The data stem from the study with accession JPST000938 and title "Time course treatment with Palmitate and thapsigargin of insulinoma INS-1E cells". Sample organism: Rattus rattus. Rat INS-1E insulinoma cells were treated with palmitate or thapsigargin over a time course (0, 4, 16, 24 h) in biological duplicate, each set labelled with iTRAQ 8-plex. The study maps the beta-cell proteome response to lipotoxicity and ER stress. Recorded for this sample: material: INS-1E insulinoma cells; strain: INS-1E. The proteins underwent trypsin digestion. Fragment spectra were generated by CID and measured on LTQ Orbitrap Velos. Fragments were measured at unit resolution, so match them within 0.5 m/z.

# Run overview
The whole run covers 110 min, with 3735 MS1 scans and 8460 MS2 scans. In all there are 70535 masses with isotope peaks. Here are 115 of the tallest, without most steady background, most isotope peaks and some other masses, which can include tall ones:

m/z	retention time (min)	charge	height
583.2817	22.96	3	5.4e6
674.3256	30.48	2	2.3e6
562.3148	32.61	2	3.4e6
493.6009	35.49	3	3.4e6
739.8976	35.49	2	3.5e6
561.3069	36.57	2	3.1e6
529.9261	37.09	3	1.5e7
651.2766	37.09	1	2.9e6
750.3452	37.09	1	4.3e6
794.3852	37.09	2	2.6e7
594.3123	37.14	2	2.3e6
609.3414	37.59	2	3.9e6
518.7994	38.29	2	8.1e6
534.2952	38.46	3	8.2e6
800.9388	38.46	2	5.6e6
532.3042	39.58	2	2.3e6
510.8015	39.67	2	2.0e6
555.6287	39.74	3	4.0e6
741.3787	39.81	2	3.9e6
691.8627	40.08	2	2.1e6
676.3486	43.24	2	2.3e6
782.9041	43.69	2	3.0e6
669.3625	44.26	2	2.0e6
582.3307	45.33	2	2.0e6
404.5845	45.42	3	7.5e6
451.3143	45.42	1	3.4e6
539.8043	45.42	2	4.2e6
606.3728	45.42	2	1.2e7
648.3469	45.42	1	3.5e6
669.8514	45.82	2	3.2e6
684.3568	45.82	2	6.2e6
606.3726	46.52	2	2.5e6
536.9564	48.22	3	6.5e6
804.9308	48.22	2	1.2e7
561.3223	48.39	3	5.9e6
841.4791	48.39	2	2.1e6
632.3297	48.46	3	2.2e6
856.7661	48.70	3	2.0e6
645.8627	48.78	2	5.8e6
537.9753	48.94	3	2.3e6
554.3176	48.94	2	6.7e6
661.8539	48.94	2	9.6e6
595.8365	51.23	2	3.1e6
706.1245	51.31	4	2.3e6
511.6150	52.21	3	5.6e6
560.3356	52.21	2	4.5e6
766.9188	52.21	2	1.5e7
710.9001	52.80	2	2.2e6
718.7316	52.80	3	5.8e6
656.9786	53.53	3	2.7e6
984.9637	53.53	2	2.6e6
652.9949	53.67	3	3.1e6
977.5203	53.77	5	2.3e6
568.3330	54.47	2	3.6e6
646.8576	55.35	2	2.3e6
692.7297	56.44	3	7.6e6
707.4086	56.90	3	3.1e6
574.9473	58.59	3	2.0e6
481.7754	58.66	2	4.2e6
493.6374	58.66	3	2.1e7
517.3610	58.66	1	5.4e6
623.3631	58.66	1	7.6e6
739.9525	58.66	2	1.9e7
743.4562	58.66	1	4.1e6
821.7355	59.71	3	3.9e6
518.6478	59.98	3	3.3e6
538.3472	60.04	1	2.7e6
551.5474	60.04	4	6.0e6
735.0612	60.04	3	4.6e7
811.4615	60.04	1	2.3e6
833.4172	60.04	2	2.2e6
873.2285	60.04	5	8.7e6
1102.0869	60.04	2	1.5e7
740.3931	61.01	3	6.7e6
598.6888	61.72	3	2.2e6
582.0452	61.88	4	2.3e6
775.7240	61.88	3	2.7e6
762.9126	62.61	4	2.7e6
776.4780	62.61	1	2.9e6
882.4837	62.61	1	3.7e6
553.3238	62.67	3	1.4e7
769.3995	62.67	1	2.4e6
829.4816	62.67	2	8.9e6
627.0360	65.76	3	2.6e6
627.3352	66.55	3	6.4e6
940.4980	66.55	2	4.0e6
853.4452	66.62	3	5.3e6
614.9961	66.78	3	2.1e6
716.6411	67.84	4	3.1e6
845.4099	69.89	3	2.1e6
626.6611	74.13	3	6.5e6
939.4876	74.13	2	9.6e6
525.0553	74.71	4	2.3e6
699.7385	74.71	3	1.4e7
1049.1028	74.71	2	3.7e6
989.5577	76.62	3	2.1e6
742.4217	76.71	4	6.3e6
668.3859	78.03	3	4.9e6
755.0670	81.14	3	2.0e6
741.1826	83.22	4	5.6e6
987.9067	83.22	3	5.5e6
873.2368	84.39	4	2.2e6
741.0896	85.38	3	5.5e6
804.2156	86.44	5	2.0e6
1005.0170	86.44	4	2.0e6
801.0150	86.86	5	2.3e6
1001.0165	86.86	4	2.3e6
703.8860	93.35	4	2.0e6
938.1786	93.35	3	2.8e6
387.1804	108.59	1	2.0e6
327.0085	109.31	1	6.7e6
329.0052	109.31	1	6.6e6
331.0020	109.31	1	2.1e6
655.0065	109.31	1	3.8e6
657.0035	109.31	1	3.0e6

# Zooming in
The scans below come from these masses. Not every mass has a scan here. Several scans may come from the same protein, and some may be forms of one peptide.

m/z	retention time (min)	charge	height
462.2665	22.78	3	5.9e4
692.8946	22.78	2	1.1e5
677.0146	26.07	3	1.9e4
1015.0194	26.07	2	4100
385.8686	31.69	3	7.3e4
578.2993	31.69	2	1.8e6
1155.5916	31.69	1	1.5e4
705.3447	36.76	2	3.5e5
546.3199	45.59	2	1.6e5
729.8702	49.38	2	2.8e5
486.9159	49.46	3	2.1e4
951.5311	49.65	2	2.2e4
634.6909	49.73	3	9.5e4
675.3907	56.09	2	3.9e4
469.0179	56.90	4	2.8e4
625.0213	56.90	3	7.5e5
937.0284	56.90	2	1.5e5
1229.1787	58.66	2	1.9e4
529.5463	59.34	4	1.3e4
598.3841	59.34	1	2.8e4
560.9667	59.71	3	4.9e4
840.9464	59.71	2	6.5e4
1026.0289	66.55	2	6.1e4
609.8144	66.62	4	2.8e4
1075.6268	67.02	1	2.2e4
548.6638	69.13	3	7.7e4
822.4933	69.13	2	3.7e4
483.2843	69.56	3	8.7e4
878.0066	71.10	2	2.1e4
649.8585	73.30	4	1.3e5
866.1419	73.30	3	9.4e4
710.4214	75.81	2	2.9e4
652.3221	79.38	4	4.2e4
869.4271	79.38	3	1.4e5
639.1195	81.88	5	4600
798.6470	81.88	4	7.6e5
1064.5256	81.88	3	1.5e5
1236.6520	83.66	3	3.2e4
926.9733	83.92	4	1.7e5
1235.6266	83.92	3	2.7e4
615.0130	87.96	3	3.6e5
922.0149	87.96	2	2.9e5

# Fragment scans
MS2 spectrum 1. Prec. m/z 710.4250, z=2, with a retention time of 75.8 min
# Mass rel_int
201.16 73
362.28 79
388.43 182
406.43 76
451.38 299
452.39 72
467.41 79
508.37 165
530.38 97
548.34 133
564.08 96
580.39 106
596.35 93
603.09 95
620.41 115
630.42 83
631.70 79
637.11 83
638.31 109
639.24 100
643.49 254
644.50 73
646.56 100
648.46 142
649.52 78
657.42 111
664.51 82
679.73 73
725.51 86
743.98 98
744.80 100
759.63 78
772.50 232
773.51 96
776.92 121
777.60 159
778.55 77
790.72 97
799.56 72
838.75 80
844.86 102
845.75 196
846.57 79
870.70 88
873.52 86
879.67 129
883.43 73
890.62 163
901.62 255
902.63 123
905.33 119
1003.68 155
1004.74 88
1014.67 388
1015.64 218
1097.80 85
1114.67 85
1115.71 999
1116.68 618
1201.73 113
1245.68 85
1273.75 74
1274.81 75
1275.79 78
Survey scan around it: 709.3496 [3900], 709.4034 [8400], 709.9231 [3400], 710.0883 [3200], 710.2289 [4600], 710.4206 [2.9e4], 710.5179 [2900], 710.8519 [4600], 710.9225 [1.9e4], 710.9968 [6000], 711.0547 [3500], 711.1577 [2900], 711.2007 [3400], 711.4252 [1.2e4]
Peak labels:
  530.38 y4
  643.49 y5 +I
  772.50 y6 +E
  901.62 y7 +E
  451.38 y7^2
  1014.67 y8 +L
  406.43 b1 +(itraq8)-T
  648.46 b3 +LE
  777.60 b4 +E
  890.62 b5 +I
  1003.68 b6 +L
  1245.68 b8 +LE
  883.43 y7-18
  630.42 b3-18
  759.63 b4-18
  620.41 a3
  644.50 y5 13C
  649.52 b3 13C
  773.51 y6 13C
  778.55 b4 13C
  902.63 y7 13C
  1004.74 b6 13C
  1015.64 y8 13C
Call: (itraq8)-TLEEILLER
Certainty: 90%
From: C3H1-type domain-containing protein (Zc3h11a, A0ABK0LL44, Rattus norvegicus)

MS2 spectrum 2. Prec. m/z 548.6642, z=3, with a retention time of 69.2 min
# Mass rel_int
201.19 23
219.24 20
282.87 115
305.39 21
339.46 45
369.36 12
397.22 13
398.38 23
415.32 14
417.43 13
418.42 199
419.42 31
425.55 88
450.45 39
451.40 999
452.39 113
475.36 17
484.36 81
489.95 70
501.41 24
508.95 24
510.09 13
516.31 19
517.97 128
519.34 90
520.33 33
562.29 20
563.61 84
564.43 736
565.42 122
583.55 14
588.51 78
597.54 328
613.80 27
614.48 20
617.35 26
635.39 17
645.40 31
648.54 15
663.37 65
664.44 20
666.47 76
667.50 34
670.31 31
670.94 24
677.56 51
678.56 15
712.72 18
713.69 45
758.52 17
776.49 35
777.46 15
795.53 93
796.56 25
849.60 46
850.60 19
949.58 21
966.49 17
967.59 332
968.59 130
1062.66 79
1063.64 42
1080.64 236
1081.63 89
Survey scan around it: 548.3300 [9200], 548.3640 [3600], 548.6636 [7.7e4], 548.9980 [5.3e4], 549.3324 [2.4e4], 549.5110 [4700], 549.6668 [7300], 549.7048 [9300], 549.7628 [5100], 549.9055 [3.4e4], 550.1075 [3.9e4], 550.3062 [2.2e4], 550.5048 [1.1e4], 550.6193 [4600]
Peak labels:
  451.40 y1 +K(itraq8)
  564.43 y2 +L
  282.87 y2^2
  677.56 y3 +L
  339.46 y3^2
  849.60 y5 +N(deam)G
  425.55 y5^2
  489.95 y6^2 +E
  563.61 y7^2 +F
  418.42 b1 +(itraq8)-L
  519.34 b2 +T
  666.47 b3 +F
  795.53 b4 +E
  398.38 b4^2
  967.59 b6 +N(deam)G
  484.36 b6^2
  1080.64 b7 +L
  597.54 b8^2 +L
  501.41 b2-18
  949.58 b6-18
  1062.66 b7-18
  588.51 b8-18^2
  419.42 b1 13C
  452.39 y1 13C
  520.33 b2 13C
  565.42 y2 13C
  667.50 b3 13C
  678.56 y3 13C
  796.56 b4 13C
  850.60 y5 13C
  968.59 b6 13C
  1081.63 b7 13C
Call: (itraq8)-LTFEN(deam)GLLK(itraq8)
Certainty: 95%
From: Cation-independent mannose-6-phosphate receptor (Igf2r, G3V824, Rattus norvegicus)

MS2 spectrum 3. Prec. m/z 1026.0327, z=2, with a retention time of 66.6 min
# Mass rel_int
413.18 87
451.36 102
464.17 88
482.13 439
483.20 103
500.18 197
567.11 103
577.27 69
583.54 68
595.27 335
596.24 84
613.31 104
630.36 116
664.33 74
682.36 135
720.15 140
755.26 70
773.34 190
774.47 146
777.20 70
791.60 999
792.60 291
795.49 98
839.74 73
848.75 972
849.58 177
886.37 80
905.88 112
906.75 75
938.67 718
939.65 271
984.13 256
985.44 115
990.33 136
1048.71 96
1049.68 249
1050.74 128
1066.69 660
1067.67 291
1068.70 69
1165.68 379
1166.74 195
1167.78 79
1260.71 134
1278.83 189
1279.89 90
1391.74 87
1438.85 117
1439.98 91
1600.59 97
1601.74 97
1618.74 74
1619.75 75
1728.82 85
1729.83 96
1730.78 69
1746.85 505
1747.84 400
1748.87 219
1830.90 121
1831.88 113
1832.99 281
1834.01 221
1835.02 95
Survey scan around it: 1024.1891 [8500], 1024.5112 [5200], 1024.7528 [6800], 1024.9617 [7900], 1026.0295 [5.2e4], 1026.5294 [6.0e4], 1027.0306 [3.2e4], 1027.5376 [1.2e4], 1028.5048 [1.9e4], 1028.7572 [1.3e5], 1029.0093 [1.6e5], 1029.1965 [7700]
Peak labels:
  451.36 y1 +K(itraq8)
  791.60 y4 +DQP
  938.67 y5 +M(ox)
  1165.68 y7 +AR
  1278.83 y8 +L
  1391.74 y9 +I
  773.34 b8
  886.37 b9 +L
  1260.71 b12 +ARM(ox)
  755.26 b8-18
  792.60 y4 13C
  939.65 y5 13C
  1166.74 y7 13C
  1279.89 y8 13C
Call: (ac)-MTGGSPSILARM(ox)DQPK(itraq8)
Certainty: 50%
Alternative assignments: none of these - 50%
From: Fucose kinase (Fcsk, D3ZDZ7, Rattus norvegicus), if the peptide is right

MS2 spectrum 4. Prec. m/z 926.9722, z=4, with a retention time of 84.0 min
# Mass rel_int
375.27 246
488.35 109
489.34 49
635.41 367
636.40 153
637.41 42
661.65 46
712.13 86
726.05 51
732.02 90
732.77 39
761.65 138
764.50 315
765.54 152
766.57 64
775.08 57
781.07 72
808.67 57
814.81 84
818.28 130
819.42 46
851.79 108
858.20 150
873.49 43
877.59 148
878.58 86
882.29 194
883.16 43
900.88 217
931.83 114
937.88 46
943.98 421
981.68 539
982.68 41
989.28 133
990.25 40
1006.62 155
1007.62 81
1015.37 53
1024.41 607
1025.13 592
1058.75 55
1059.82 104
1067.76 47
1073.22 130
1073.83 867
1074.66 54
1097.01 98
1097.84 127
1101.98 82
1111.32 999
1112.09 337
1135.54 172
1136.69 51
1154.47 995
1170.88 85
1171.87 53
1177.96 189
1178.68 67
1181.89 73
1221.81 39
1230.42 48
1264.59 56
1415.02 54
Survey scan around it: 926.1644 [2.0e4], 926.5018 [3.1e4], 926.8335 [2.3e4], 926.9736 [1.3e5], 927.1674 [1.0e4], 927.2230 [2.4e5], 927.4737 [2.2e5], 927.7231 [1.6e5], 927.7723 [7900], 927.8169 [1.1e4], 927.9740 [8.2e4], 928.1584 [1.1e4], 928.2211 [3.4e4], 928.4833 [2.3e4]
Peak labels:
  375.27 y3 +EAR
  488.35 y4 +L
  635.41 y5 +F
  764.50 y6 +E
  877.59 y7 +I
  1006.62 y8 +E
  1135.54 y9 +E
  1264.59 y10 +E
  1221.81 b8
  712.13 b10^2 +SN
  761.65 b11^2 +V
  818.28 b12^2 +L
  882.29 b13^2 +Q
  931.83 b14^2 +V
  989.28 b15^2 +D
  1097.01 b17^2 +SE
  732.02 b17^3
  1170.88 b18^2 +F
  814.81 b19^3 +T
  900.88 b21^3 +EE
  1415.02 b22^2 +E
  1024.41 b24^3 +IE
  1111.32 b26^3 +FL
  1177.96 b28^3 +EA
  489.34 y4 13C
  636.40 y5 13C
  765.54 y6 13C
  878.58 y7 13C
  1007.62 y8 13C
  1136.69 y9 13C
Call: (itraq8)-GRLHPDLQSNVLQVDSEFTEEEIEFLEAR
Certainty: 99%
From: Glutathione hydrolase 7 (Ggt7, Q99MZ4, Rattus norvegicus)

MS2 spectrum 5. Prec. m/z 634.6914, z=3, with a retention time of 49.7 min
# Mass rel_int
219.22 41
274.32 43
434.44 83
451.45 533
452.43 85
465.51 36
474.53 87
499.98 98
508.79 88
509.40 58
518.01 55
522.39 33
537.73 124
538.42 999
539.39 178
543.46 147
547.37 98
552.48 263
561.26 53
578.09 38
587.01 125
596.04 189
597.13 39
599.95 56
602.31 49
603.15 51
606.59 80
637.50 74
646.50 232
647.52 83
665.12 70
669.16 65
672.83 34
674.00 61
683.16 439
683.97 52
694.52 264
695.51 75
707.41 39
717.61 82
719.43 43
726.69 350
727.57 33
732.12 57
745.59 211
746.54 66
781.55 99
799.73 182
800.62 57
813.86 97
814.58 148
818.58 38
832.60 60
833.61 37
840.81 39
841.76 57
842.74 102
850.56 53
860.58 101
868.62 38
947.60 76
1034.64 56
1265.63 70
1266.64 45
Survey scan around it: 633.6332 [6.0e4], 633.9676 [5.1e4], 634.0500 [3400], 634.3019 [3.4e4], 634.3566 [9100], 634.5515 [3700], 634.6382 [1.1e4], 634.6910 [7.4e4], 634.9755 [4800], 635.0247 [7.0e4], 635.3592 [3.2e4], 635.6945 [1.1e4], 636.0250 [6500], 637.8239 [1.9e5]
Peak labels:
  451.45 y1 +K(itraq8)
  538.42 y2 +S
  637.50 y3 +V
  694.52 y4 +G
  781.55 y5 +S
  868.62 y6 +S
  547.37 b2 +(itraq8)-EL
  646.50 b3 +V
  745.59 b4 +V
  860.58 b5 +D
  947.60 b6 +S
  474.53 b6^2
  1034.64 b7 +S
  518.01 b7^2
  1265.63 b10 +SSG
  683.16 b11^2 +V
  726.69 b12^2 +S
  850.56 y6-18
  465.51 b6-18^2
  508.79 b7-18^2
  552.48 b8-18^2
  596.04 b9-18^2
  674.00 b11-18^2
  832.60 a5
  434.44 b1 or y1-17
  717.61 a4 or b12-18^2
  452.43 y1 13C
  539.39 y2 13C
  647.52 b3 13C
  695.51 y4 13C
  746.54 b4 13C
  1266.64 b10 13C
Call: (itraq8)-ELVVDSSSSGVSK(itraq8)
Certainty: 99%
From: La-related protein 7 (Larp7, Q5XI01, Rattus norvegicus)

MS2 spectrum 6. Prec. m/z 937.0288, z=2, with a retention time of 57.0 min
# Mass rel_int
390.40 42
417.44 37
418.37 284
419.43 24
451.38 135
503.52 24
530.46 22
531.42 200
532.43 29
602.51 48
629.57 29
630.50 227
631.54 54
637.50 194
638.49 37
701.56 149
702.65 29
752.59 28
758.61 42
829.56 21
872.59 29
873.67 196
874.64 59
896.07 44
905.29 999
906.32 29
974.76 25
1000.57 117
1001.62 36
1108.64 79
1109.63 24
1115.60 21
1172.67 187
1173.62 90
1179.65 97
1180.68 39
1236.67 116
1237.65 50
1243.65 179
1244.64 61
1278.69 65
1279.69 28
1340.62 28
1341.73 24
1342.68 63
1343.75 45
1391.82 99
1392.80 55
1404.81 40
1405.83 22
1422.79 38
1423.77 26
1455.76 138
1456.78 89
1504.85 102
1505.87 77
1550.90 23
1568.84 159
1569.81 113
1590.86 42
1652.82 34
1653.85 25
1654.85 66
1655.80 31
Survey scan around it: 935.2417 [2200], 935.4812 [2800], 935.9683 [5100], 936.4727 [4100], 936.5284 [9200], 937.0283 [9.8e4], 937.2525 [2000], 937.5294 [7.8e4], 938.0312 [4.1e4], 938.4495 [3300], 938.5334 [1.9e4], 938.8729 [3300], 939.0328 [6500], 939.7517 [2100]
Peak labels:
  451.38 y1 +K(itraq8)
  637.50 y3 +SV
  752.59 y4 +D
  1000.57 y6 +TM(ox)
  1115.60 y7 +D
  1172.67 y8 +G
  1243.65 y9 +A
  1342.68 y10 +V
  1455.76 y11 +L
  418.37 b1 +(itraq8)-I
  531.42 b2 +L
  630.50 b3 +V
  701.56 b4 +A
  758.61 b5 +G
  873.67 b6 +D
  974.76 b7 +T
  1236.67 b9 +M(ox)D
  1422.79 b11 +SV
  1404.81 b11-18
  390.40 a1
  503.52 a2
  602.51 a3
  419.43 b1 13C
  631.54 b3 13C
  638.49 y3 13C
  702.65 b4 13C
  874.64 b6 13C
  1001.62 y6 13C
  1173.62 y8 13C
  1237.65 b9 13C
  1244.64 y9 13C
  1343.75 y10 13C
  1405.83 b11-18 13C
  1423.77 b11 13C
  1456.78 y11 13C
Call: (itraq8)-ILVAGDTM(ox)DSVK(itraq8)
Certainty: 99%
From: AP-2 complex subunit alpha-2 (Ap2a2, P18484, Rattus norvegicus)

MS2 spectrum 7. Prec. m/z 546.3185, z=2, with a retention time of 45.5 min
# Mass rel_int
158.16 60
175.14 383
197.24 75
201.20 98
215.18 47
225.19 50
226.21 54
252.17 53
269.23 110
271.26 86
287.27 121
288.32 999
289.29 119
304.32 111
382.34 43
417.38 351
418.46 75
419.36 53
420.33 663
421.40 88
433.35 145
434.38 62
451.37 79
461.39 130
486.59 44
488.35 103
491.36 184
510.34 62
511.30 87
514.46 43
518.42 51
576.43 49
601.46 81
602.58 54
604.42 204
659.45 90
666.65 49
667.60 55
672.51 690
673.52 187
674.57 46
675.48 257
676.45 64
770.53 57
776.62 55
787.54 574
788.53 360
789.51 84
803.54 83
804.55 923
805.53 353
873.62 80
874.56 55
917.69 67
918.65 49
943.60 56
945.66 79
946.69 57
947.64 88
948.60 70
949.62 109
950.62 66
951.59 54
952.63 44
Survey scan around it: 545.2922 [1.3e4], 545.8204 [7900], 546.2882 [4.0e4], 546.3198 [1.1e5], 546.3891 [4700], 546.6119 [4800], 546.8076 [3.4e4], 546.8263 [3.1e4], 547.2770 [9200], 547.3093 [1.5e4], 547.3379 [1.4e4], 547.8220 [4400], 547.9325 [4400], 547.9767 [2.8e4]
Peak labels:
  175.14 y1 +R
  288.32 y2 +I
  417.38 y3 +E
  488.35 y4 +A
  601.46 y5 +I
  672.51 y6 +A
  420.33 b1 +(itraq8)-D
  491.36 b2 +A
  604.42 b3 +I
  675.48 b4 +A
  804.55 b5 +E
  917.69 b6 +I
  158.16 y1-17
  271.26 y2-17
  576.43 a3
  776.62 a5
  418.46 y3 13C
  421.40 b1 13C
  673.52 y6 13C
  676.45 b4 13C
  805.53 b5 13C
  918.65 b6 13C
Call: (itraq8)-DAIAEIR
Certainty: 98%
From: Cohesin subunit SA (Stag2, A0A0G2K4D9, Rattus norvegicus)

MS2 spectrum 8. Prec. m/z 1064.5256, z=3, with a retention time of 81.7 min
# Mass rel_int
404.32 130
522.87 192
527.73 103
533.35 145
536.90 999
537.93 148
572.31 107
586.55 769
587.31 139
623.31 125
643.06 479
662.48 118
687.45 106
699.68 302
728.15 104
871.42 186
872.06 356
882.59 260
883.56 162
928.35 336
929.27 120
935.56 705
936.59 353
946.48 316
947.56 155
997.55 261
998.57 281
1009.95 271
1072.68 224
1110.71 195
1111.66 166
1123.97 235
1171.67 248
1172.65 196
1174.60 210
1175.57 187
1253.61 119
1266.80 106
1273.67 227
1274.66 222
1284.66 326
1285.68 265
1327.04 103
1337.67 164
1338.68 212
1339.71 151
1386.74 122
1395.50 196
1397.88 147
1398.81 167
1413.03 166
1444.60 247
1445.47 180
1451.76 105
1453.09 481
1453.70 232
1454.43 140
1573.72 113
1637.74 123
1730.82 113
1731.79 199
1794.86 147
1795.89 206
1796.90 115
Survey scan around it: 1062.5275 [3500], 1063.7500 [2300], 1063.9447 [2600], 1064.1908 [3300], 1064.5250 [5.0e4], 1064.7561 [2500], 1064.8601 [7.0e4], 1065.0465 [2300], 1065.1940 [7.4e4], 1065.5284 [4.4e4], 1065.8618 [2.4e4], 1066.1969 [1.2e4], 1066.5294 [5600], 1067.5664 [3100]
Peak labels:
  687.45 y5
  946.48 y7 +C(cam)V
  1174.60 y9 +LD
  1337.67 y10 +Y
  1794.86 y15
  404.32 b1 +(itraq8)-V
  533.35 b2 +E
  662.48 b3 +E
  935.56 b6 +SGE
  1072.68 b7 +H
  536.90 b7^2
  1171.67 b8 +V
  586.55 b8^2
  1284.66 b9 +I
  643.06 b9^2
  1397.88 b10 +L
  699.68 b10^2
  728.15 b11^2 +G
  871.42 b14^2 +TGE
  928.35 b15^2 +L
  1009.95 b16^2 +Y
  1123.97 b18^2 +LD
  1253.61 b20^2 +C(cam)V
  1327.04 b21^2 +M(ox)
  1395.50 b22^2 +H
  1453.09 b23^2 +D
  1266.80 b9-18
  936.59 b6 13C
  947.56 y7 13C
  1172.65 b8 13C
  1175.57 y9 13C
  1285.68 b9 13C
Call: (itraq8)-VEESGEHVILGTGELYLDC(cam)VM(ox)HDLR
Certainty: 99%
From: 116 kDa U5 small nuclear ribonucleoprotein component (Eftud2, F1LM66, Rattus norvegicus)

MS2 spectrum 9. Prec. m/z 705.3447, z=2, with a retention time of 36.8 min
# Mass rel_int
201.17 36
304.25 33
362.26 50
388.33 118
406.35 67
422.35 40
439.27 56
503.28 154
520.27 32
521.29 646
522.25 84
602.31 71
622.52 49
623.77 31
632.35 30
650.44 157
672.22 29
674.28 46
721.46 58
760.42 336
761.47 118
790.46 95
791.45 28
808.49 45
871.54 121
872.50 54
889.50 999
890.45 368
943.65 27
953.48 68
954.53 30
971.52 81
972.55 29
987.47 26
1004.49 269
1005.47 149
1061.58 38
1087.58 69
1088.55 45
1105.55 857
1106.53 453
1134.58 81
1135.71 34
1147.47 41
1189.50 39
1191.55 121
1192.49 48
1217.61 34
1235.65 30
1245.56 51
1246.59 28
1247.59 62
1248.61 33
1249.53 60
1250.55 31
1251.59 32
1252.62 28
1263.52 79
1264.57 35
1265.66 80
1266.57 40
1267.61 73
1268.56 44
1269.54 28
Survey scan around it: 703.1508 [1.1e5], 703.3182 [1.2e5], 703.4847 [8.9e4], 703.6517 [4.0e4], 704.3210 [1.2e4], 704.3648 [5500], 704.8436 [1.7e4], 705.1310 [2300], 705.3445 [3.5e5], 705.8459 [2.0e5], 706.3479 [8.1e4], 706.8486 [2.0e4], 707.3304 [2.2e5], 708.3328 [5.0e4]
Peak labels:
  439.27 y3 +YTR
  602.31 y4 +Y
  760.42 y6 +AS
  889.50 y7 +E
  1004.49 y8 +D
  406.35 b1 +(itraq8)-T
  521.29 b2 +D
  650.44 b3 +E
  721.46 b4 +A
  808.49 b5 +S
  971.52 b6 +Y
  1134.58 b7 +Y
  1235.65 b8 +T
  422.35 y3-17
  871.54 y7-18
  987.47 y8-17
  503.28 b2-18
  632.35 b3-18
  790.46 b5-18
  953.48 b6-18
  1217.61 b8-18
  622.52 a3
  522.25 b2 13C
  761.47 y6 13C
  791.45 b5-18 13C
  890.45 y7 13C
  954.53 b6-18 13C
  972.55 b6 13C
  1005.47 y8 13C
  1135.71 b7 13C
Call: (itraq8)-TDEASYYTR
Certainty: 99%
From: C3H1-type domain-containing protein (Zc3h11a, A0ABK0LL44, Rattus norvegicus)

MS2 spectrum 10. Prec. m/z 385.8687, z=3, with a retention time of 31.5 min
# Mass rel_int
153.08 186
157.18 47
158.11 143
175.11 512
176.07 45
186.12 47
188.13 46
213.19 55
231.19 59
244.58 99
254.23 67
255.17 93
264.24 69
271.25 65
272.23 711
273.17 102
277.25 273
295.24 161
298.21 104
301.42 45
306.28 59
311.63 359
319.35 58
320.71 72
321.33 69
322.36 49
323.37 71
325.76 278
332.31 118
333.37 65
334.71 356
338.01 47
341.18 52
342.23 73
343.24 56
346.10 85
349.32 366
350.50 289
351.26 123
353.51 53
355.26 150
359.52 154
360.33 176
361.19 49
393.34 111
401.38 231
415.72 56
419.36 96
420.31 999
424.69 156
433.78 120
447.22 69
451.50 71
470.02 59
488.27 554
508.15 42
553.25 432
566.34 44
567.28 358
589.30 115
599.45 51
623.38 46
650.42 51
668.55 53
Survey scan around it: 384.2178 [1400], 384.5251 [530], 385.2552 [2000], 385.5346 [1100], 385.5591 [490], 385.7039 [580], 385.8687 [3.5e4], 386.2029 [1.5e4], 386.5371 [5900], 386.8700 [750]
Peak labels:
  175.11 y1 +R
  272.23 y2 +P
  401.38 y3 +E
  488.27 y4 +S
  244.58 y4^2
  589.30 y5 +T
  295.24 y5^2
  420.31 b1 +(itraq8)-D
  567.28 b2 +F
  334.71 b3^2 +T
  158.11 y1-17
  254.23 y2-18
  255.17 y2-17
  433.78 b5-18^2
Call: (itraq8)-DFTSEPR
Certainty: 99%
From: Eukaryotic translation initiation factor 2 subunit 3, X-linked (Eif2s3, P81795, Rattus norvegicus) (or a close relative)

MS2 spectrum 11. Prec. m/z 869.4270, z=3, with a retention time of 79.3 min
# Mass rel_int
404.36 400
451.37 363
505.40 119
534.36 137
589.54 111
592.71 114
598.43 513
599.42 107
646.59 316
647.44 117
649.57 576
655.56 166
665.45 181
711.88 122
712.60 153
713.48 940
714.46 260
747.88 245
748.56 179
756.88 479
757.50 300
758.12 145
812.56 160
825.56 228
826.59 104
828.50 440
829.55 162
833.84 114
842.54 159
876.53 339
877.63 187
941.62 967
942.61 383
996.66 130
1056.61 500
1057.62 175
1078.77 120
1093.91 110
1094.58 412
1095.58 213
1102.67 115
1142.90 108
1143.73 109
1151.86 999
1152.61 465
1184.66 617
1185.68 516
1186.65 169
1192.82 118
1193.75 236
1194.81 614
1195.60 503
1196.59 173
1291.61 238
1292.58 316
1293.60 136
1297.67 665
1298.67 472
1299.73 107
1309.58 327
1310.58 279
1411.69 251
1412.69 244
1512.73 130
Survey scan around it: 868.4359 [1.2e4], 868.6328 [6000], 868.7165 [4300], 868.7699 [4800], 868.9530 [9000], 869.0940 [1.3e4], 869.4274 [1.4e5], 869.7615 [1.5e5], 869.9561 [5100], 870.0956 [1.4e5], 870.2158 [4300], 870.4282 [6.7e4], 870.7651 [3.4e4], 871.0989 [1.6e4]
Peak labels:
  451.37 y1 +K(itraq8)
  598.43 y2 +M(ox)
  713.48 y3 +D
  876.53 y4 +Y
  1094.58 y5 +W(diox)
  1195.60 y6 +T
  1309.58 y7 +N
  655.56 y7^2
  711.88 y8^2 +L
  833.84 y10^2 +DQ
  404.36 b1 +(itraq8)-V
  505.40 b2 +T
  665.45 b3 +C(cam)
  828.50 b4 +Y
  941.62 b5 +I
  1056.61 b6 +D
  1184.66 b7 +Q
  1297.67 b8 +L
  649.57 b8^2
  1411.69 b9 +N
  1512.73 b10 +T
  756.88 b10^2
  1078.77 b14^2
  599.42 y2 13C
  714.46 y3 13C
  829.55 b4 13C
  877.63 y4 13C
  942.61 b5 13C
  1057.62 b6 13C
  1095.58 y5 13C
  1185.68 b7 13C
  1196.59 y6 13C
  1298.67 b8 13C
  1310.58 y7 13C
  1412.69 b9 13C
Call: (itraq8)-VTC(cam)YIDQLNTW(diox)YDM(ox)K(itraq8)
Certainty: 90%
From: WASH complex subunit 5 (Washc5, A0A8I6AFP0, Rattus norvegicus)

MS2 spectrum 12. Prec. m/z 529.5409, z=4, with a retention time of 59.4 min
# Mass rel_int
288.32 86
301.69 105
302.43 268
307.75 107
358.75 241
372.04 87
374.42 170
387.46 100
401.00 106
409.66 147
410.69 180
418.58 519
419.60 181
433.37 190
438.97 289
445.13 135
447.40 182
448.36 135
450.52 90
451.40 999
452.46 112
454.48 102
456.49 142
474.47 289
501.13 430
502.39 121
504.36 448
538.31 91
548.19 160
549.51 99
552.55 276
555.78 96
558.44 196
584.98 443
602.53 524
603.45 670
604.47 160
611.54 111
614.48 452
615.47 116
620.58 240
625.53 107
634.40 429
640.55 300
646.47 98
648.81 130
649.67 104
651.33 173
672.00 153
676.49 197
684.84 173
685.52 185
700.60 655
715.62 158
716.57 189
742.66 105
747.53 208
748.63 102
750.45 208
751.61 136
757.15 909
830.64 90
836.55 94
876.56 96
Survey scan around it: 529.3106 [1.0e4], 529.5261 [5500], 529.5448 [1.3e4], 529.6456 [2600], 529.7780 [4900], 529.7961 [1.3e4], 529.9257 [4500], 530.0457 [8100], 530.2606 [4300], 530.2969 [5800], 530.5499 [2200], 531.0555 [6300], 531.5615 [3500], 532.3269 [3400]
Peak labels:
  451.40 y1 +K(itraq8)
  614.48 y2 +Y
  672.00 y8^2
  700.60 y9^2 +G
  757.15 y10^2 +I
  433.37 b1 +(itraq8)-Q
  504.36 b2 +A
  603.45 b3 +V
  716.57 b4 +I
  501.13 b7^2 +GNL
  558.44 y6^2 or b8^2
  742.66 y3 or b11-18^2
  452.46 y1 13C
  604.47 b3 13C
  615.47 y2 13C
Call: (itraq8)-QAVIGNLDEEQYK(itraq8)
Certainty: 99%
From: SBF1/SBF2 domain-containing protein (6430548M08Rikl, A6IZL7, Rattus norvegicus)

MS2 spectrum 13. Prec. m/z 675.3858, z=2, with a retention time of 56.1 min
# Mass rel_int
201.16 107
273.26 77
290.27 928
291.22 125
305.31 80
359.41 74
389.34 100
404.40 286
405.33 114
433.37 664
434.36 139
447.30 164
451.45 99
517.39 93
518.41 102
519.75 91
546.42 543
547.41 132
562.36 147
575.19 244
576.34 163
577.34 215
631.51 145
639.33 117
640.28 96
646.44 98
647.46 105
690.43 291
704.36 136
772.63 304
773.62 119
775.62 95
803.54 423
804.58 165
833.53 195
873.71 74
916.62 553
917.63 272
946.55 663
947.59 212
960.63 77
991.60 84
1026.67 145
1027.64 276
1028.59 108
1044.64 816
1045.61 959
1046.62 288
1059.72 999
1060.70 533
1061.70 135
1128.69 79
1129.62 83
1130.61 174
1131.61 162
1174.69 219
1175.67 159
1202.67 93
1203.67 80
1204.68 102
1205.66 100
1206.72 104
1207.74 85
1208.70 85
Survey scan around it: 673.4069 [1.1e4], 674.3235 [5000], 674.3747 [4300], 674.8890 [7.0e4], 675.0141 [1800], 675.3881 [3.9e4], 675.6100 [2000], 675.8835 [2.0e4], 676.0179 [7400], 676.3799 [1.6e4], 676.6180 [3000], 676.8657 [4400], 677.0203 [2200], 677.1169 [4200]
Peak labels:
  290.27 y2 +DR
  577.34 y5 +TAD
  690.43 y6 +L
  803.54 y7 +L
  916.62 y8 +L
  433.37 b1 +(itraq8)-Q
  546.42 b2 +L
  772.63 b4 +LL
  873.71 b5 +T
  1059.72 b7 +AD
  1174.69 b8 +D
  273.26 y2-17
  518.41 a2
  631.51 a3
  434.36 b1 13C
  547.41 b2 13C
  773.62 b4 13C
  804.58 y7 13C
  917.63 y8 13C
  1060.70 b7 13C
  1175.67 b8 13C
Call: (itraq8)-QLLLTADDR picked at isotope +1
Certainty: 75%
Alternative assignments: none of these - 25%
From: Fructose-bisphosphate aldolase A (Aldoa, P05065, Rattus norvegicus), if the peptide is right

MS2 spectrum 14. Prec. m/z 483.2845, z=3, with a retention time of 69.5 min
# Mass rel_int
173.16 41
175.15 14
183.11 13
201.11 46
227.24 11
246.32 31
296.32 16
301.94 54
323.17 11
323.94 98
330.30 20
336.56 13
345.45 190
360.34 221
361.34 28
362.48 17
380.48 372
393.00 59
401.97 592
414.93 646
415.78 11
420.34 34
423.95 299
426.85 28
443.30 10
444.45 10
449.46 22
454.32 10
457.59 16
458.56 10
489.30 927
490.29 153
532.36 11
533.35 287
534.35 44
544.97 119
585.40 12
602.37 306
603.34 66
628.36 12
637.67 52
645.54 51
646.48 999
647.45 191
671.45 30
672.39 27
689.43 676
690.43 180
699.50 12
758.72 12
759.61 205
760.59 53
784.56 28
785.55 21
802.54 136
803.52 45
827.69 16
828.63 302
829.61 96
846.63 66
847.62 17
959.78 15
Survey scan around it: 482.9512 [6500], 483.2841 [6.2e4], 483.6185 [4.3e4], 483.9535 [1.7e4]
Peak labels:
  246.32 y2 +AR
  360.34 y3 +N
  489.30 y4 +E
  602.37 y5 +I
  301.94 y5^2
  689.43 y6 +S
  345.45 y6^2
  802.54 y7 +I
  401.97 y7^2
  420.34 b1 +(itraq8)-D
  533.35 b2 +L
  646.48 b3 +I
  323.94 b3^2
  759.61 b4 +I
  380.48 b4^2
  846.63 b5 +S
  423.95 b5^2
  544.97 b7^2 +IE
  637.67 b9^2 +NA
  671.45 y6-18
  784.56 y7-18
  449.46 y8-18^2
  414.93 b5-18^2
  361.34 y3 13C
  490.29 y4 13C
  534.35 b2 13C
  603.34 y5 13C
  647.45 b3 13C
  690.43 y6 13C
  760.59 b4 13C
  803.52 y7 13C
  847.62 b5 13C
Call: (itraq8)-DLIISIENAR
Certainty: 99%
From: H(+)/Cl(-) exchange transporter 5 (Clcn5, P51796, Rattus norvegicus)

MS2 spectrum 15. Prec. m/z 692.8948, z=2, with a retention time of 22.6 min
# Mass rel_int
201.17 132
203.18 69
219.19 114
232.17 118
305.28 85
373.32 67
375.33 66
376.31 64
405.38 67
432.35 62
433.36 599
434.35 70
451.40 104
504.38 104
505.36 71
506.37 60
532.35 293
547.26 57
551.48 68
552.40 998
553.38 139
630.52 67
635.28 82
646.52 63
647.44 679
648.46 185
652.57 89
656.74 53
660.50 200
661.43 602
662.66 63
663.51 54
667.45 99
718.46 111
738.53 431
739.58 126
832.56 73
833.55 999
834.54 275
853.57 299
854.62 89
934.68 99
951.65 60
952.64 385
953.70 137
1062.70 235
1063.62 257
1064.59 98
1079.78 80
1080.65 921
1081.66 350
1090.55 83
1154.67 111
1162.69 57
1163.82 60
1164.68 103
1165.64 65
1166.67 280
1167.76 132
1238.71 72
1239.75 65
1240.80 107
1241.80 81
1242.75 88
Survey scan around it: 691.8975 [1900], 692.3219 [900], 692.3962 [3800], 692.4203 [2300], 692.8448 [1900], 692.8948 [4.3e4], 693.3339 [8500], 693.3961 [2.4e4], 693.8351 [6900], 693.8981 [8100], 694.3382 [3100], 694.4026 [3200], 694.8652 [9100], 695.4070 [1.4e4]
Peak labels:
  451.40 y1 +K(itraq8)
  552.40 y2 +T
  667.45 y3 +D
  738.53 y4 +A
  853.57 y5 +D
  952.64 y6 +V
  433.36 b1 +(itraq8)-Q
  532.35 b2 +V
  647.44 b3 +D
  718.46 b4 +A
  833.55 b5 +D
  630.52 b3-17
  405.38 a1
  504.38 a2
  934.68 b6 or y6-18
  553.38 y2 13C
  648.46 b3 13C
  739.58 y4 13C
  834.54 b5 13C
  854.62 y5 13C
  953.70 y6 13C
Call: (itraq8)-QVDADTK(itraq8)
Certainty: 99%
From: SWI/SNF related, matrix associated, actin dependent regulator of chromatin, subfamily c, member 2 (Smarcc2, D4A510, Rattus norvegicus)

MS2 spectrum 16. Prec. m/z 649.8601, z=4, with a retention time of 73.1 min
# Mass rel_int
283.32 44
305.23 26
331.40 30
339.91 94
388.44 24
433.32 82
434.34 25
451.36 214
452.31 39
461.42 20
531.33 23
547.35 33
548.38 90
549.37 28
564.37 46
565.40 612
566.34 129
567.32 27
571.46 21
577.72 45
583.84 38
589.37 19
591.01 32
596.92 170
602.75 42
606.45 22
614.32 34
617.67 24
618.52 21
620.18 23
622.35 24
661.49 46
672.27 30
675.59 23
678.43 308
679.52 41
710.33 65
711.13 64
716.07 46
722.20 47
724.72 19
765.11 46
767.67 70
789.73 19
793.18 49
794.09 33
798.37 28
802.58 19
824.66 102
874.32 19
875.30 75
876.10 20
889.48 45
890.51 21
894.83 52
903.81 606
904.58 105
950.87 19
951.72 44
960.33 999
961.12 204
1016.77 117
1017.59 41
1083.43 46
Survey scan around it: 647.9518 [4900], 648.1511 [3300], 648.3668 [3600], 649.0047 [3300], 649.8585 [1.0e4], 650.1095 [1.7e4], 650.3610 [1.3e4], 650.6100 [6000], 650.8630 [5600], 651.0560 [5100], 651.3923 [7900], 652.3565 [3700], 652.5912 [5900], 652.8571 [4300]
Peak labels:
  451.36 y1 +K(itraq8)
  565.40 y2 +N
  678.43 y3 +L
  339.91 y3^2
  433.32 b1 +(itraq8)-Q
  889.48 b5
  767.67 b10^2
  824.66 b11^2 +N
  903.81 b13^2 +TG
  960.33 b14^2 +I
  1016.77 b15^2 +L
  547.35 y2-18
  548.38 y2-17
  661.49 y3-17
  452.31 y1 13C
  549.37 y2-17 13C
  566.34 y2 13C
  679.52 y3 13C
  890.51 b5 13C
Call: (itraq8)-QPEDDLFDRLNTGILNK(itraq8)
Certainty: 99%
From: DNA topoisomerase 1 (Top1, Q9WUL0, Rattus norvegicus)

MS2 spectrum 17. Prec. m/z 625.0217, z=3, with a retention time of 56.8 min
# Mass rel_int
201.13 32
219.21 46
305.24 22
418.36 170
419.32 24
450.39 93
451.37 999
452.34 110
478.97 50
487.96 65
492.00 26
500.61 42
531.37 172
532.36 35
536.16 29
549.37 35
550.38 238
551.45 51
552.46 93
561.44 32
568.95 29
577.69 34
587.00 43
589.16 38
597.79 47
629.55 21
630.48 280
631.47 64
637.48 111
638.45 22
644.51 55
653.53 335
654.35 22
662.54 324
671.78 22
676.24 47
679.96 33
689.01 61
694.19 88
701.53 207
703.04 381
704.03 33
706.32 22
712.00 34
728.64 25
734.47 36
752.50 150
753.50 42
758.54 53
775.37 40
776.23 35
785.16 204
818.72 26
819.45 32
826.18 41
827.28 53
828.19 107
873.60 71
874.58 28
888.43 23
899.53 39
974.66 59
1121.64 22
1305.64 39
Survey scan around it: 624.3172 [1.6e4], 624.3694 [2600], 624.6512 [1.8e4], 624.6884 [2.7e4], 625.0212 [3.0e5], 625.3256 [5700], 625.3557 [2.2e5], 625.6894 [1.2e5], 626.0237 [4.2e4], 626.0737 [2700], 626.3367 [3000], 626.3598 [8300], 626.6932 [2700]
Same neutral mass as scan 6, in a different charge state and at about the same time. Recurring here: scan 6's b3, b4, b5, b6, b7, y1, y3 and y4.
Peak labels:
  451.37 y1 +K(itraq8)
  550.38 y2 +V
  637.48 y3 +S
  752.50 y4 +D
  899.53 y5 +M(ox)
  450.39 y5^2
  587.00 y8^2 +GDT
  728.64 y11^2 +LVA
  418.36 b1 +(itraq8)-I
  531.37 b2 +L
  630.48 b3 +V
  701.53 b4 +A
  758.54 b5 +G
  873.60 b6 +D
  974.66 b7 +T
  487.96 b7^2
  1121.64 b8 +M(ox)
  561.44 b8^2
  662.54 b10^2 +DS
  712.00 b11^2 +V
  734.47 y4-18
  549.37 y7-18^2
  552.46 b8-18^2
  653.53 b10-18^2
  703.04 b11-18^2
  419.32 b1 13C
  452.34 y1 13C
  532.36 b2 13C
  551.45 y2 13C
  631.47 b3 13C
  638.45 y3 13C
  753.50 y4 13C
  874.58 b6 13C
Call: (itraq8)-ILVAGDTM(ox)DSVK(itraq8)
Certainty: 99%
From: AP-2 complex subunit alpha-2 (Ap2a2, P18484, Rattus norvegicus)

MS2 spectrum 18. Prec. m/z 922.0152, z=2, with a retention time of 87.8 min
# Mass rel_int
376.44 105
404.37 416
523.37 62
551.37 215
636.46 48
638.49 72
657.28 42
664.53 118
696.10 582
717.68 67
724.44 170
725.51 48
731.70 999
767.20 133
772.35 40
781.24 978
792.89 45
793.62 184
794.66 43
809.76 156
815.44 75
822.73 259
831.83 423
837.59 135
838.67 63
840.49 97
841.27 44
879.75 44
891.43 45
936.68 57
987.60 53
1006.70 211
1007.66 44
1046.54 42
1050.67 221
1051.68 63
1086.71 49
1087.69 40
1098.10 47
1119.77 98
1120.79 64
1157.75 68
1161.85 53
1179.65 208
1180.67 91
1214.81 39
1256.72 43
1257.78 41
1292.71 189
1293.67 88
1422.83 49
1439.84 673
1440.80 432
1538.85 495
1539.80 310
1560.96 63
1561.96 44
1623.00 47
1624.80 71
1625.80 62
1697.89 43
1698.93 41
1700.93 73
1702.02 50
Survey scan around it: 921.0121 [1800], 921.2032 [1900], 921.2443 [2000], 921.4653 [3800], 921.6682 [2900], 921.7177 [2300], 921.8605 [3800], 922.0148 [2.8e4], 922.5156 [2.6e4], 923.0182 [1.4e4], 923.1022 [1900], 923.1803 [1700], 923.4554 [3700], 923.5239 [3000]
Peak labels:
  724.44 y6
  837.59 y7 +I
  936.68 y8 +V
  1050.67 y9 +N
  1179.65 y10 +E
  1292.71 y11 +L
  1439.84 y12 +F
  404.37 b1 +(itraq8)-V
  551.37 b2 +F
  664.53 b3 +L
  793.62 b4 +E
  1006.70 b6 +NV
  1119.77 b7 +I
  696.10 b9^2 +RD
  731.70 b10^2 +A
  1560.96 b11 +V
  781.24 b11^2
  831.83 b12^2 +T
  1422.83 y12-17
  822.73 b12-18^2
  376.44 a1
  523.37 a2
  636.46 a3
  879.75 a5
  725.51 y6 13C
  794.66 b4 13C
  838.67 y7 13C
  1007.66 b6 13C
  1051.68 y9 13C
  1120.79 b7 13C
  1180.67 y10 13C
  1293.67 y11 13C
  1440.80 y12 13C
  1561.96 b11 13C
Call: (itraq8)-VFLENVIRDAVTY
Certainty: 99%
From: Histone H4 (H4c2, P62804, Rattus norvegicus)

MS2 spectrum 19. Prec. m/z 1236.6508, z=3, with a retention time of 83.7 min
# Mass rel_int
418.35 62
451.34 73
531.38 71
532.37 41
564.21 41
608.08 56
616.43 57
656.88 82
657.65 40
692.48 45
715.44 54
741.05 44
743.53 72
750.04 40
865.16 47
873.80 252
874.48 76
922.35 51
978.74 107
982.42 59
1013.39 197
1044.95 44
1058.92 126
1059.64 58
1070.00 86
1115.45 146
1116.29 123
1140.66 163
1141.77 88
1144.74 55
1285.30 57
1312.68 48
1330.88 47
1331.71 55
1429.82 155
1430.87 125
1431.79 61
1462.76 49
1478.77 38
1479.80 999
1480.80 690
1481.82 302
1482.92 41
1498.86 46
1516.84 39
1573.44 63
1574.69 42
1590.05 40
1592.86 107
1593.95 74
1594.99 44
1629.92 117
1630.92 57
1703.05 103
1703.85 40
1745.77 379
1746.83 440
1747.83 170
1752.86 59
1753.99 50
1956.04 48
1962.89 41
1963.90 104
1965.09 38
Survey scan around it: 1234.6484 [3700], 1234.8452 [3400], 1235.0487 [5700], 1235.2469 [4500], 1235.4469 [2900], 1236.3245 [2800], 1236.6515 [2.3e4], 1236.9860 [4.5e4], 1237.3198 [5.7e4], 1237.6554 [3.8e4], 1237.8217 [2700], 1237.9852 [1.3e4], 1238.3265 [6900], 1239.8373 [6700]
Peak labels: no ion series assigned
Call: unidentified

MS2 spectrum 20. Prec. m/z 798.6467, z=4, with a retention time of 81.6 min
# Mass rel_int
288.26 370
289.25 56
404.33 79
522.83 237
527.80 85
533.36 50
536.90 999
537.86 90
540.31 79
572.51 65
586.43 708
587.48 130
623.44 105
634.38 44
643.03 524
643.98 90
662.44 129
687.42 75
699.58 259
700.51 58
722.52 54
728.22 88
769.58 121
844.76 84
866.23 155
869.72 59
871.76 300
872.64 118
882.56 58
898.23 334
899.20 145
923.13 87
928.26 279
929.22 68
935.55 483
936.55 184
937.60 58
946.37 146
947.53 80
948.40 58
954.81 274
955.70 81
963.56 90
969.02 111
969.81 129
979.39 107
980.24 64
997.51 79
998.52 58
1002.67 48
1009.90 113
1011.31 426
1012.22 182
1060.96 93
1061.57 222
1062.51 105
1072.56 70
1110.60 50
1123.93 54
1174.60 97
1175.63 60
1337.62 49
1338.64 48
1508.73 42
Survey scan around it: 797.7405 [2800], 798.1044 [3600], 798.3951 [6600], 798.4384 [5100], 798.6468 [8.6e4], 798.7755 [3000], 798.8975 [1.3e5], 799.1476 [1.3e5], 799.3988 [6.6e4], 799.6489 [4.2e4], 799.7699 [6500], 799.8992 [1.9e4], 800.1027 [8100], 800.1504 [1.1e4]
Same neutral mass as scan 8, at another charge and at about the same time. Recurring here: scan 8's b14^2, b15^2, b16^2, b18^2, y5, y7, y9 and y10.
Peak labels:
  288.26 y2 +LR
  540.31 y4 +HD
  687.42 y5 +M(ox)
  946.37 y7 +C(cam)V
  1061.57 y8 +D
  1174.60 y9 +L
  1337.62 y10 +Y
  869.72 y14^2
  898.23 y15^2 +G
  954.81 y16^2 +L
  1011.31 y17^2 +I
  1060.96 y18^2 +V
  404.33 b1 +(itraq8)-V
  533.36 b2 +E
  662.44 b3 +E
  935.55 b6 +SGE
  1072.56 b7 +H
  536.90 b7^2
  586.43 b8^2 +V
  643.03 b9^2 +I
  699.58 b10^2 +L
  728.22 b11^2 +G
  871.76 b14^2 +TGE
  928.26 b15^2 +L
  1009.90 b16^2 +Y
  1123.93 b18^2 +LD
  969.02 b23^3
  769.58 b12-18^2
  634.38 a3
  936.55 b6 13C
  947.53 y7 13C
  1062.51 y8 13C
  1175.63 y9 13C
  1338.64 y10 13C
Call: (itraq8)-VEESGEHVILGTGELYLDC(cam)VM(ox)HDLR
Certainty: 99%
From: 116 kDa U5 small nuclear ribonucleoprotein component (Eftud2, F1LM66, Rattus norvegicus)

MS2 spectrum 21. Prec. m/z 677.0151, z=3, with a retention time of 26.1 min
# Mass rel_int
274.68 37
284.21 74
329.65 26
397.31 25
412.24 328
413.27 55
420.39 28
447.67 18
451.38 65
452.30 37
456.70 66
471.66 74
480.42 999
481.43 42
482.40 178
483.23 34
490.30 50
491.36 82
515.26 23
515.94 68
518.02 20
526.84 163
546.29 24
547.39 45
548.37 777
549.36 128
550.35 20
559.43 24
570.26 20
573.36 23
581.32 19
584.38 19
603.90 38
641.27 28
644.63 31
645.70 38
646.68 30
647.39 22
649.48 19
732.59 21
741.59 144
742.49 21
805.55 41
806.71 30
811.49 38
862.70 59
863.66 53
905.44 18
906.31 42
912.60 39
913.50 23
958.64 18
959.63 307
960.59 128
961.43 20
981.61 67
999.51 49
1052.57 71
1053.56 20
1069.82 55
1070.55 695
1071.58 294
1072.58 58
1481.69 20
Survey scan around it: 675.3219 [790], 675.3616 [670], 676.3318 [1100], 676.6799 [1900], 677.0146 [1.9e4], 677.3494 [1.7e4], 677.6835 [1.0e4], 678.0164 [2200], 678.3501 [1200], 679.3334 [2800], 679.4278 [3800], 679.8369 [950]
Peak labels:
  451.38 y1 +K(itraq8)
  548.37 y2 +P
  805.55 y4 +EQ
  959.63 y6 +PG
  480.42 y6^2
  515.94 y7^2 +A
  559.43 y8^2 +S
  581.32 b2 +(itraq8)-M(ox)E
  811.49 b4 +TE
  912.60 b5 +T
  999.51 b6 +S
  1070.55 b7 +A
  1481.69 b11
  741.59 b11^2
  491.36 b6-18^2
  1052.57 b7-18
  526.84 b7-18^2
  603.90 b9-18^2
  549.36 y2 13C
  913.50 b5 13C
  960.59 y6 13C
  1053.56 b7-18 13C
  1071.58 b7 13C
Call: (itraq8)-M(ox)ETETSAPGEQPK(itraq8)
Certainty: 99%
From: Electrogenic sodium bicarbonate cotransporter 1 (Slc4a4, Q9JI66, Rattus norvegicus)

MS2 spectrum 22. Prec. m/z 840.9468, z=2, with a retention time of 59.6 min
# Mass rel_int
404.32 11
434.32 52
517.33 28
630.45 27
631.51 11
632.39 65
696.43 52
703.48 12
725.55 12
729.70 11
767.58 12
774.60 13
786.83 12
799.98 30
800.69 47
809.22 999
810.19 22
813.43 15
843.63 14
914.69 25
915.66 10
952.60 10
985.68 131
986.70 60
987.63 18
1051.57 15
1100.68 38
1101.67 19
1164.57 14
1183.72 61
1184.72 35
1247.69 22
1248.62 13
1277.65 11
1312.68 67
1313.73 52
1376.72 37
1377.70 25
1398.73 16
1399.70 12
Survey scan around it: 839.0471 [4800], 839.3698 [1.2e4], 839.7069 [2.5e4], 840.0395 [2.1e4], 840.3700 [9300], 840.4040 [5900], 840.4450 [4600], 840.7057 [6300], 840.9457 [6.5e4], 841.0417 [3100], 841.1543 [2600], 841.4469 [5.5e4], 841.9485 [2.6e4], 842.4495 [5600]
Peak labels:
  404.32 y3 +QTR
  517.33 y4 +L
  630.45 y5 +L
  914.69 y8 +ANV
  985.68 y9 +A
  1100.68 y10 +D
  1247.69 y11 +M(ox)
  434.32 b1 +(itraq8)-E
  696.43 b3 +M(ox)D
  1051.57 b7
  631.51 y5 13C
  915.66 y8 13C
  986.70 y9 13C
  1101.67 y10 13C
  1248.62 y11 13C
Call: (itraq8)-EM(ox)DAANVLLQTR
Certainty: 99%
From: Ubiquitin carboxyl-terminal hydrolase 40 (Usp40, D3ZL95, Rattus norvegicus)

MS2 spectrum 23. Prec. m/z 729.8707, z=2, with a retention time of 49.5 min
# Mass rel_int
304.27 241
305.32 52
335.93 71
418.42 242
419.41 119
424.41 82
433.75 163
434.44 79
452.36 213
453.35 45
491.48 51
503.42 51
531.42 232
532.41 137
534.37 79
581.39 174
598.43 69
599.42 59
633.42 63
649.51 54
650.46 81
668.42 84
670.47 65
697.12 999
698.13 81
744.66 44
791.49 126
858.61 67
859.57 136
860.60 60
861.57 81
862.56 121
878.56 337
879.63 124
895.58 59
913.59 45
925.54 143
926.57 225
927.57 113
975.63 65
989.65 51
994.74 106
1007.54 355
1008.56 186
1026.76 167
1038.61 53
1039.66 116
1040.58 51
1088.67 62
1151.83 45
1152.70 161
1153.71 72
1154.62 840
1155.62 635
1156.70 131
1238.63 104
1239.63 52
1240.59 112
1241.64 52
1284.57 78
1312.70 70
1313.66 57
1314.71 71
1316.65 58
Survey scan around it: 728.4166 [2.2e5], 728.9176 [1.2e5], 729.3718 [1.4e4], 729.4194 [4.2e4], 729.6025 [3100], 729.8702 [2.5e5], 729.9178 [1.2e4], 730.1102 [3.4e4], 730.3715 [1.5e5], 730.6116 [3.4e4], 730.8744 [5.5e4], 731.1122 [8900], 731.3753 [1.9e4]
Peak labels:
  304.27 y2 +ER
  633.42 y5 +SIE
  791.49 y7 +AS
  878.56 y8 +S
  1007.54 y9 +E
  452.36 b1 +(itraq8)-F
  581.39 b2 +E
  668.42 b3 +S
  913.59 b6 +ASS
  1026.76 b7 +I
  1284.57 b9 +EE
  861.57 y8-17
  989.65 y9-18
  650.46 b3-18
  895.58 b6-18
  424.41 a1
  453.35 b1 13C
  879.63 y8 13C
  1008.56 y9 13C
Call: (itraq8)-FESASSIEER
Certainty: 99%
From: CWF19 like cell cycle control factor 2 (Cwf19l2, A0ABK0M071, Rattus norvegicus)

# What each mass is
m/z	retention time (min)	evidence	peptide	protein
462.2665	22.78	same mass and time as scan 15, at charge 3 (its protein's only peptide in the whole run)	(itraq8)-QVDADTK(itraq8)	Smarcc2 (rests on one peptide)
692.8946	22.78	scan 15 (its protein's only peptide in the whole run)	(itraq8)-QVDADTK(itraq8)	Smarcc2 (rests on one peptide)
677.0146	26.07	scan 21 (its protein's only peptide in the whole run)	(itraq8)-M(ox)ETETSAPGEQPK(itraq8)	Slc4a4 (rests on one peptide)
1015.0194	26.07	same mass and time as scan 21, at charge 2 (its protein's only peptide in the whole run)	(itraq8)-M(ox)ETETSAPGEQPK(itraq8)	Slc4a4 (rests on one peptide)
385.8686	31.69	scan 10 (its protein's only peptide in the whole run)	(itraq8)-DFTSEPR	Eif2s3 (or a close relative) (rests on one peptide)
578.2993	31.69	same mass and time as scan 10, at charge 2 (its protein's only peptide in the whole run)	(itraq8)-DFTSEPR	Eif2s3 (or a close relative) (rests on one peptide)
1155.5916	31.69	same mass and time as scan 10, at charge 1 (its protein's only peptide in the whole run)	(itraq8)-DFTSEPR	Eif2s3 (or a close relative) (rests on one peptide)
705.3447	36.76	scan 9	(itraq8)-TDEASYYTR	Zc3h11a
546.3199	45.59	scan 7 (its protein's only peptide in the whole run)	(itraq8)-DAIAEIR	Stag2 (rests on one peptide)
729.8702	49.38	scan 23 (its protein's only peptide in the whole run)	(itraq8)-FESASSIEER	Cwf19l2 (rests on one peptide)
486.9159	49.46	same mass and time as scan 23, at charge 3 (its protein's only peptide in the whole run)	(itraq8)-FESASSIEER	Cwf19l2 (rests on one peptide)
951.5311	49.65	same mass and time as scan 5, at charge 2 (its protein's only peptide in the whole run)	(itraq8)-ELVVDSSSSGVSK(itraq8)	Larp7 (rests on one peptide)
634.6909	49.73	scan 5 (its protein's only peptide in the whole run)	(itraq8)-ELVVDSSSSGVSK(itraq8)	Larp7 (rests on one peptide)
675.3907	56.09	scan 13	(itraq8)-QLLLTADDR picked at isotope +1 (uncertain)	Aldoa, if the peptide is right
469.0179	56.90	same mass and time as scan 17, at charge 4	(itraq8)-ILVAGDTM(ox)DSVK(itraq8)	Ap2a2
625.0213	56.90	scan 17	(itraq8)-ILVAGDTM(ox)DSVK(itraq8)	Ap2a2
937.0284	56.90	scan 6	(itraq8)-ILVAGDTM(ox)DSVK(itraq8)	Ap2a2
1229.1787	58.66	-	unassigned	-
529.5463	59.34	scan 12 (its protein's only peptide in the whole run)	(itraq8)-QAVIGNLDEEQYK(itraq8)	SBF1/SBF2 domain-containing protein (A6IZL7) (rests on one peptide)
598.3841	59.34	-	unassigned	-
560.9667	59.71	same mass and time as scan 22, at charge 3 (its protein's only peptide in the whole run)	(itraq8)-EM(ox)DAANVLLQTR	Usp40 (rests on one peptide)
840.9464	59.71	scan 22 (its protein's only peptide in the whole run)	(itraq8)-EM(ox)DAANVLLQTR	Usp40 (rests on one peptide)
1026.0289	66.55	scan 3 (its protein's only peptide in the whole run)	(ac)-MTGGSPSILARM(ox)DQPK(itraq8) (only a guess)	Fcsk, if the peptide is right (rests on one peptide)
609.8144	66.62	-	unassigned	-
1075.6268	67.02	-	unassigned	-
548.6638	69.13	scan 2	(itraq8)-LTFEN(deam)GLLK(itraq8)	Igf2r
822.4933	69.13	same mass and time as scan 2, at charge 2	(itraq8)-LTFEN(deam)GLLK(itraq8)	Igf2r
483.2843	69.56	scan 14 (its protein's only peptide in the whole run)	(itraq8)-DLIISIENAR	Clcn5 (rests on one peptide)
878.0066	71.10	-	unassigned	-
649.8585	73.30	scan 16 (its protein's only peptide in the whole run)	(itraq8)-QPEDDLFDRLNTGILNK(itraq8)	Top1 (rests on one peptide)
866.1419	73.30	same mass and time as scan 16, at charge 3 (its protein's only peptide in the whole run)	(itraq8)-QPEDDLFDRLNTGILNK(itraq8)	Top1 (rests on one peptide)
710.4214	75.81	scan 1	(itraq8)-TLEEILLER	Zc3h11a
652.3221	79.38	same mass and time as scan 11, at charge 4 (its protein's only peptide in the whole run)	(itraq8)-VTC(cam)YIDQLNTW(diox)YDM(ox)K(itraq8)	Washc5 (rests on one peptide)
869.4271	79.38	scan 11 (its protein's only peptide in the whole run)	(itraq8)-VTC(cam)YIDQLNTW(diox)YDM(ox)K(itraq8)	Washc5 (rests on one peptide)
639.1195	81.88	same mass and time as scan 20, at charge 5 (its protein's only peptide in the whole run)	(itraq8)-VEESGEHVILGTGELYLDC(cam)VM(ox)HDLR	Eftud2 (rests on one peptide)
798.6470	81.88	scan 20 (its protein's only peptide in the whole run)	(itraq8)-VEESGEHVILGTGELYLDC(cam)VM(ox)HDLR	Eftud2 (rests on one peptide)
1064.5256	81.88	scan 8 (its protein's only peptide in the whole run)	(itraq8)-VEESGEHVILGTGELYLDC(cam)VM(ox)HDLR	Eftud2 (rests on one peptide)
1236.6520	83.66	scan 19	unassigned	-
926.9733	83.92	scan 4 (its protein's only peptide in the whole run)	(itraq8)-GRLHPDLQSNVLQVDSEFTEEEIEFLEAR	Ggt7 (rests on one peptide)
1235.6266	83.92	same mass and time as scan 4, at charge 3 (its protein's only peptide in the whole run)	(itraq8)-GRLHPDLQSNVLQVDSEFTEEEIEFLEAR	Ggt7 (rests on one peptide)
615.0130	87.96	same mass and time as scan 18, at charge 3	(itraq8)-VFLENVIRDAVTY	H4c2
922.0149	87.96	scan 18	(itraq8)-VFLENVIRDAVTY	H4c2

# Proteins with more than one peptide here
- Scans 1 and 9: 2 peptides of C3H1-type domain-containing protein (Zc3h11a, A0ABK0LL44, Rattus norvegicus). These scans cover residues 350-358 and 580-588 of its 807 residues.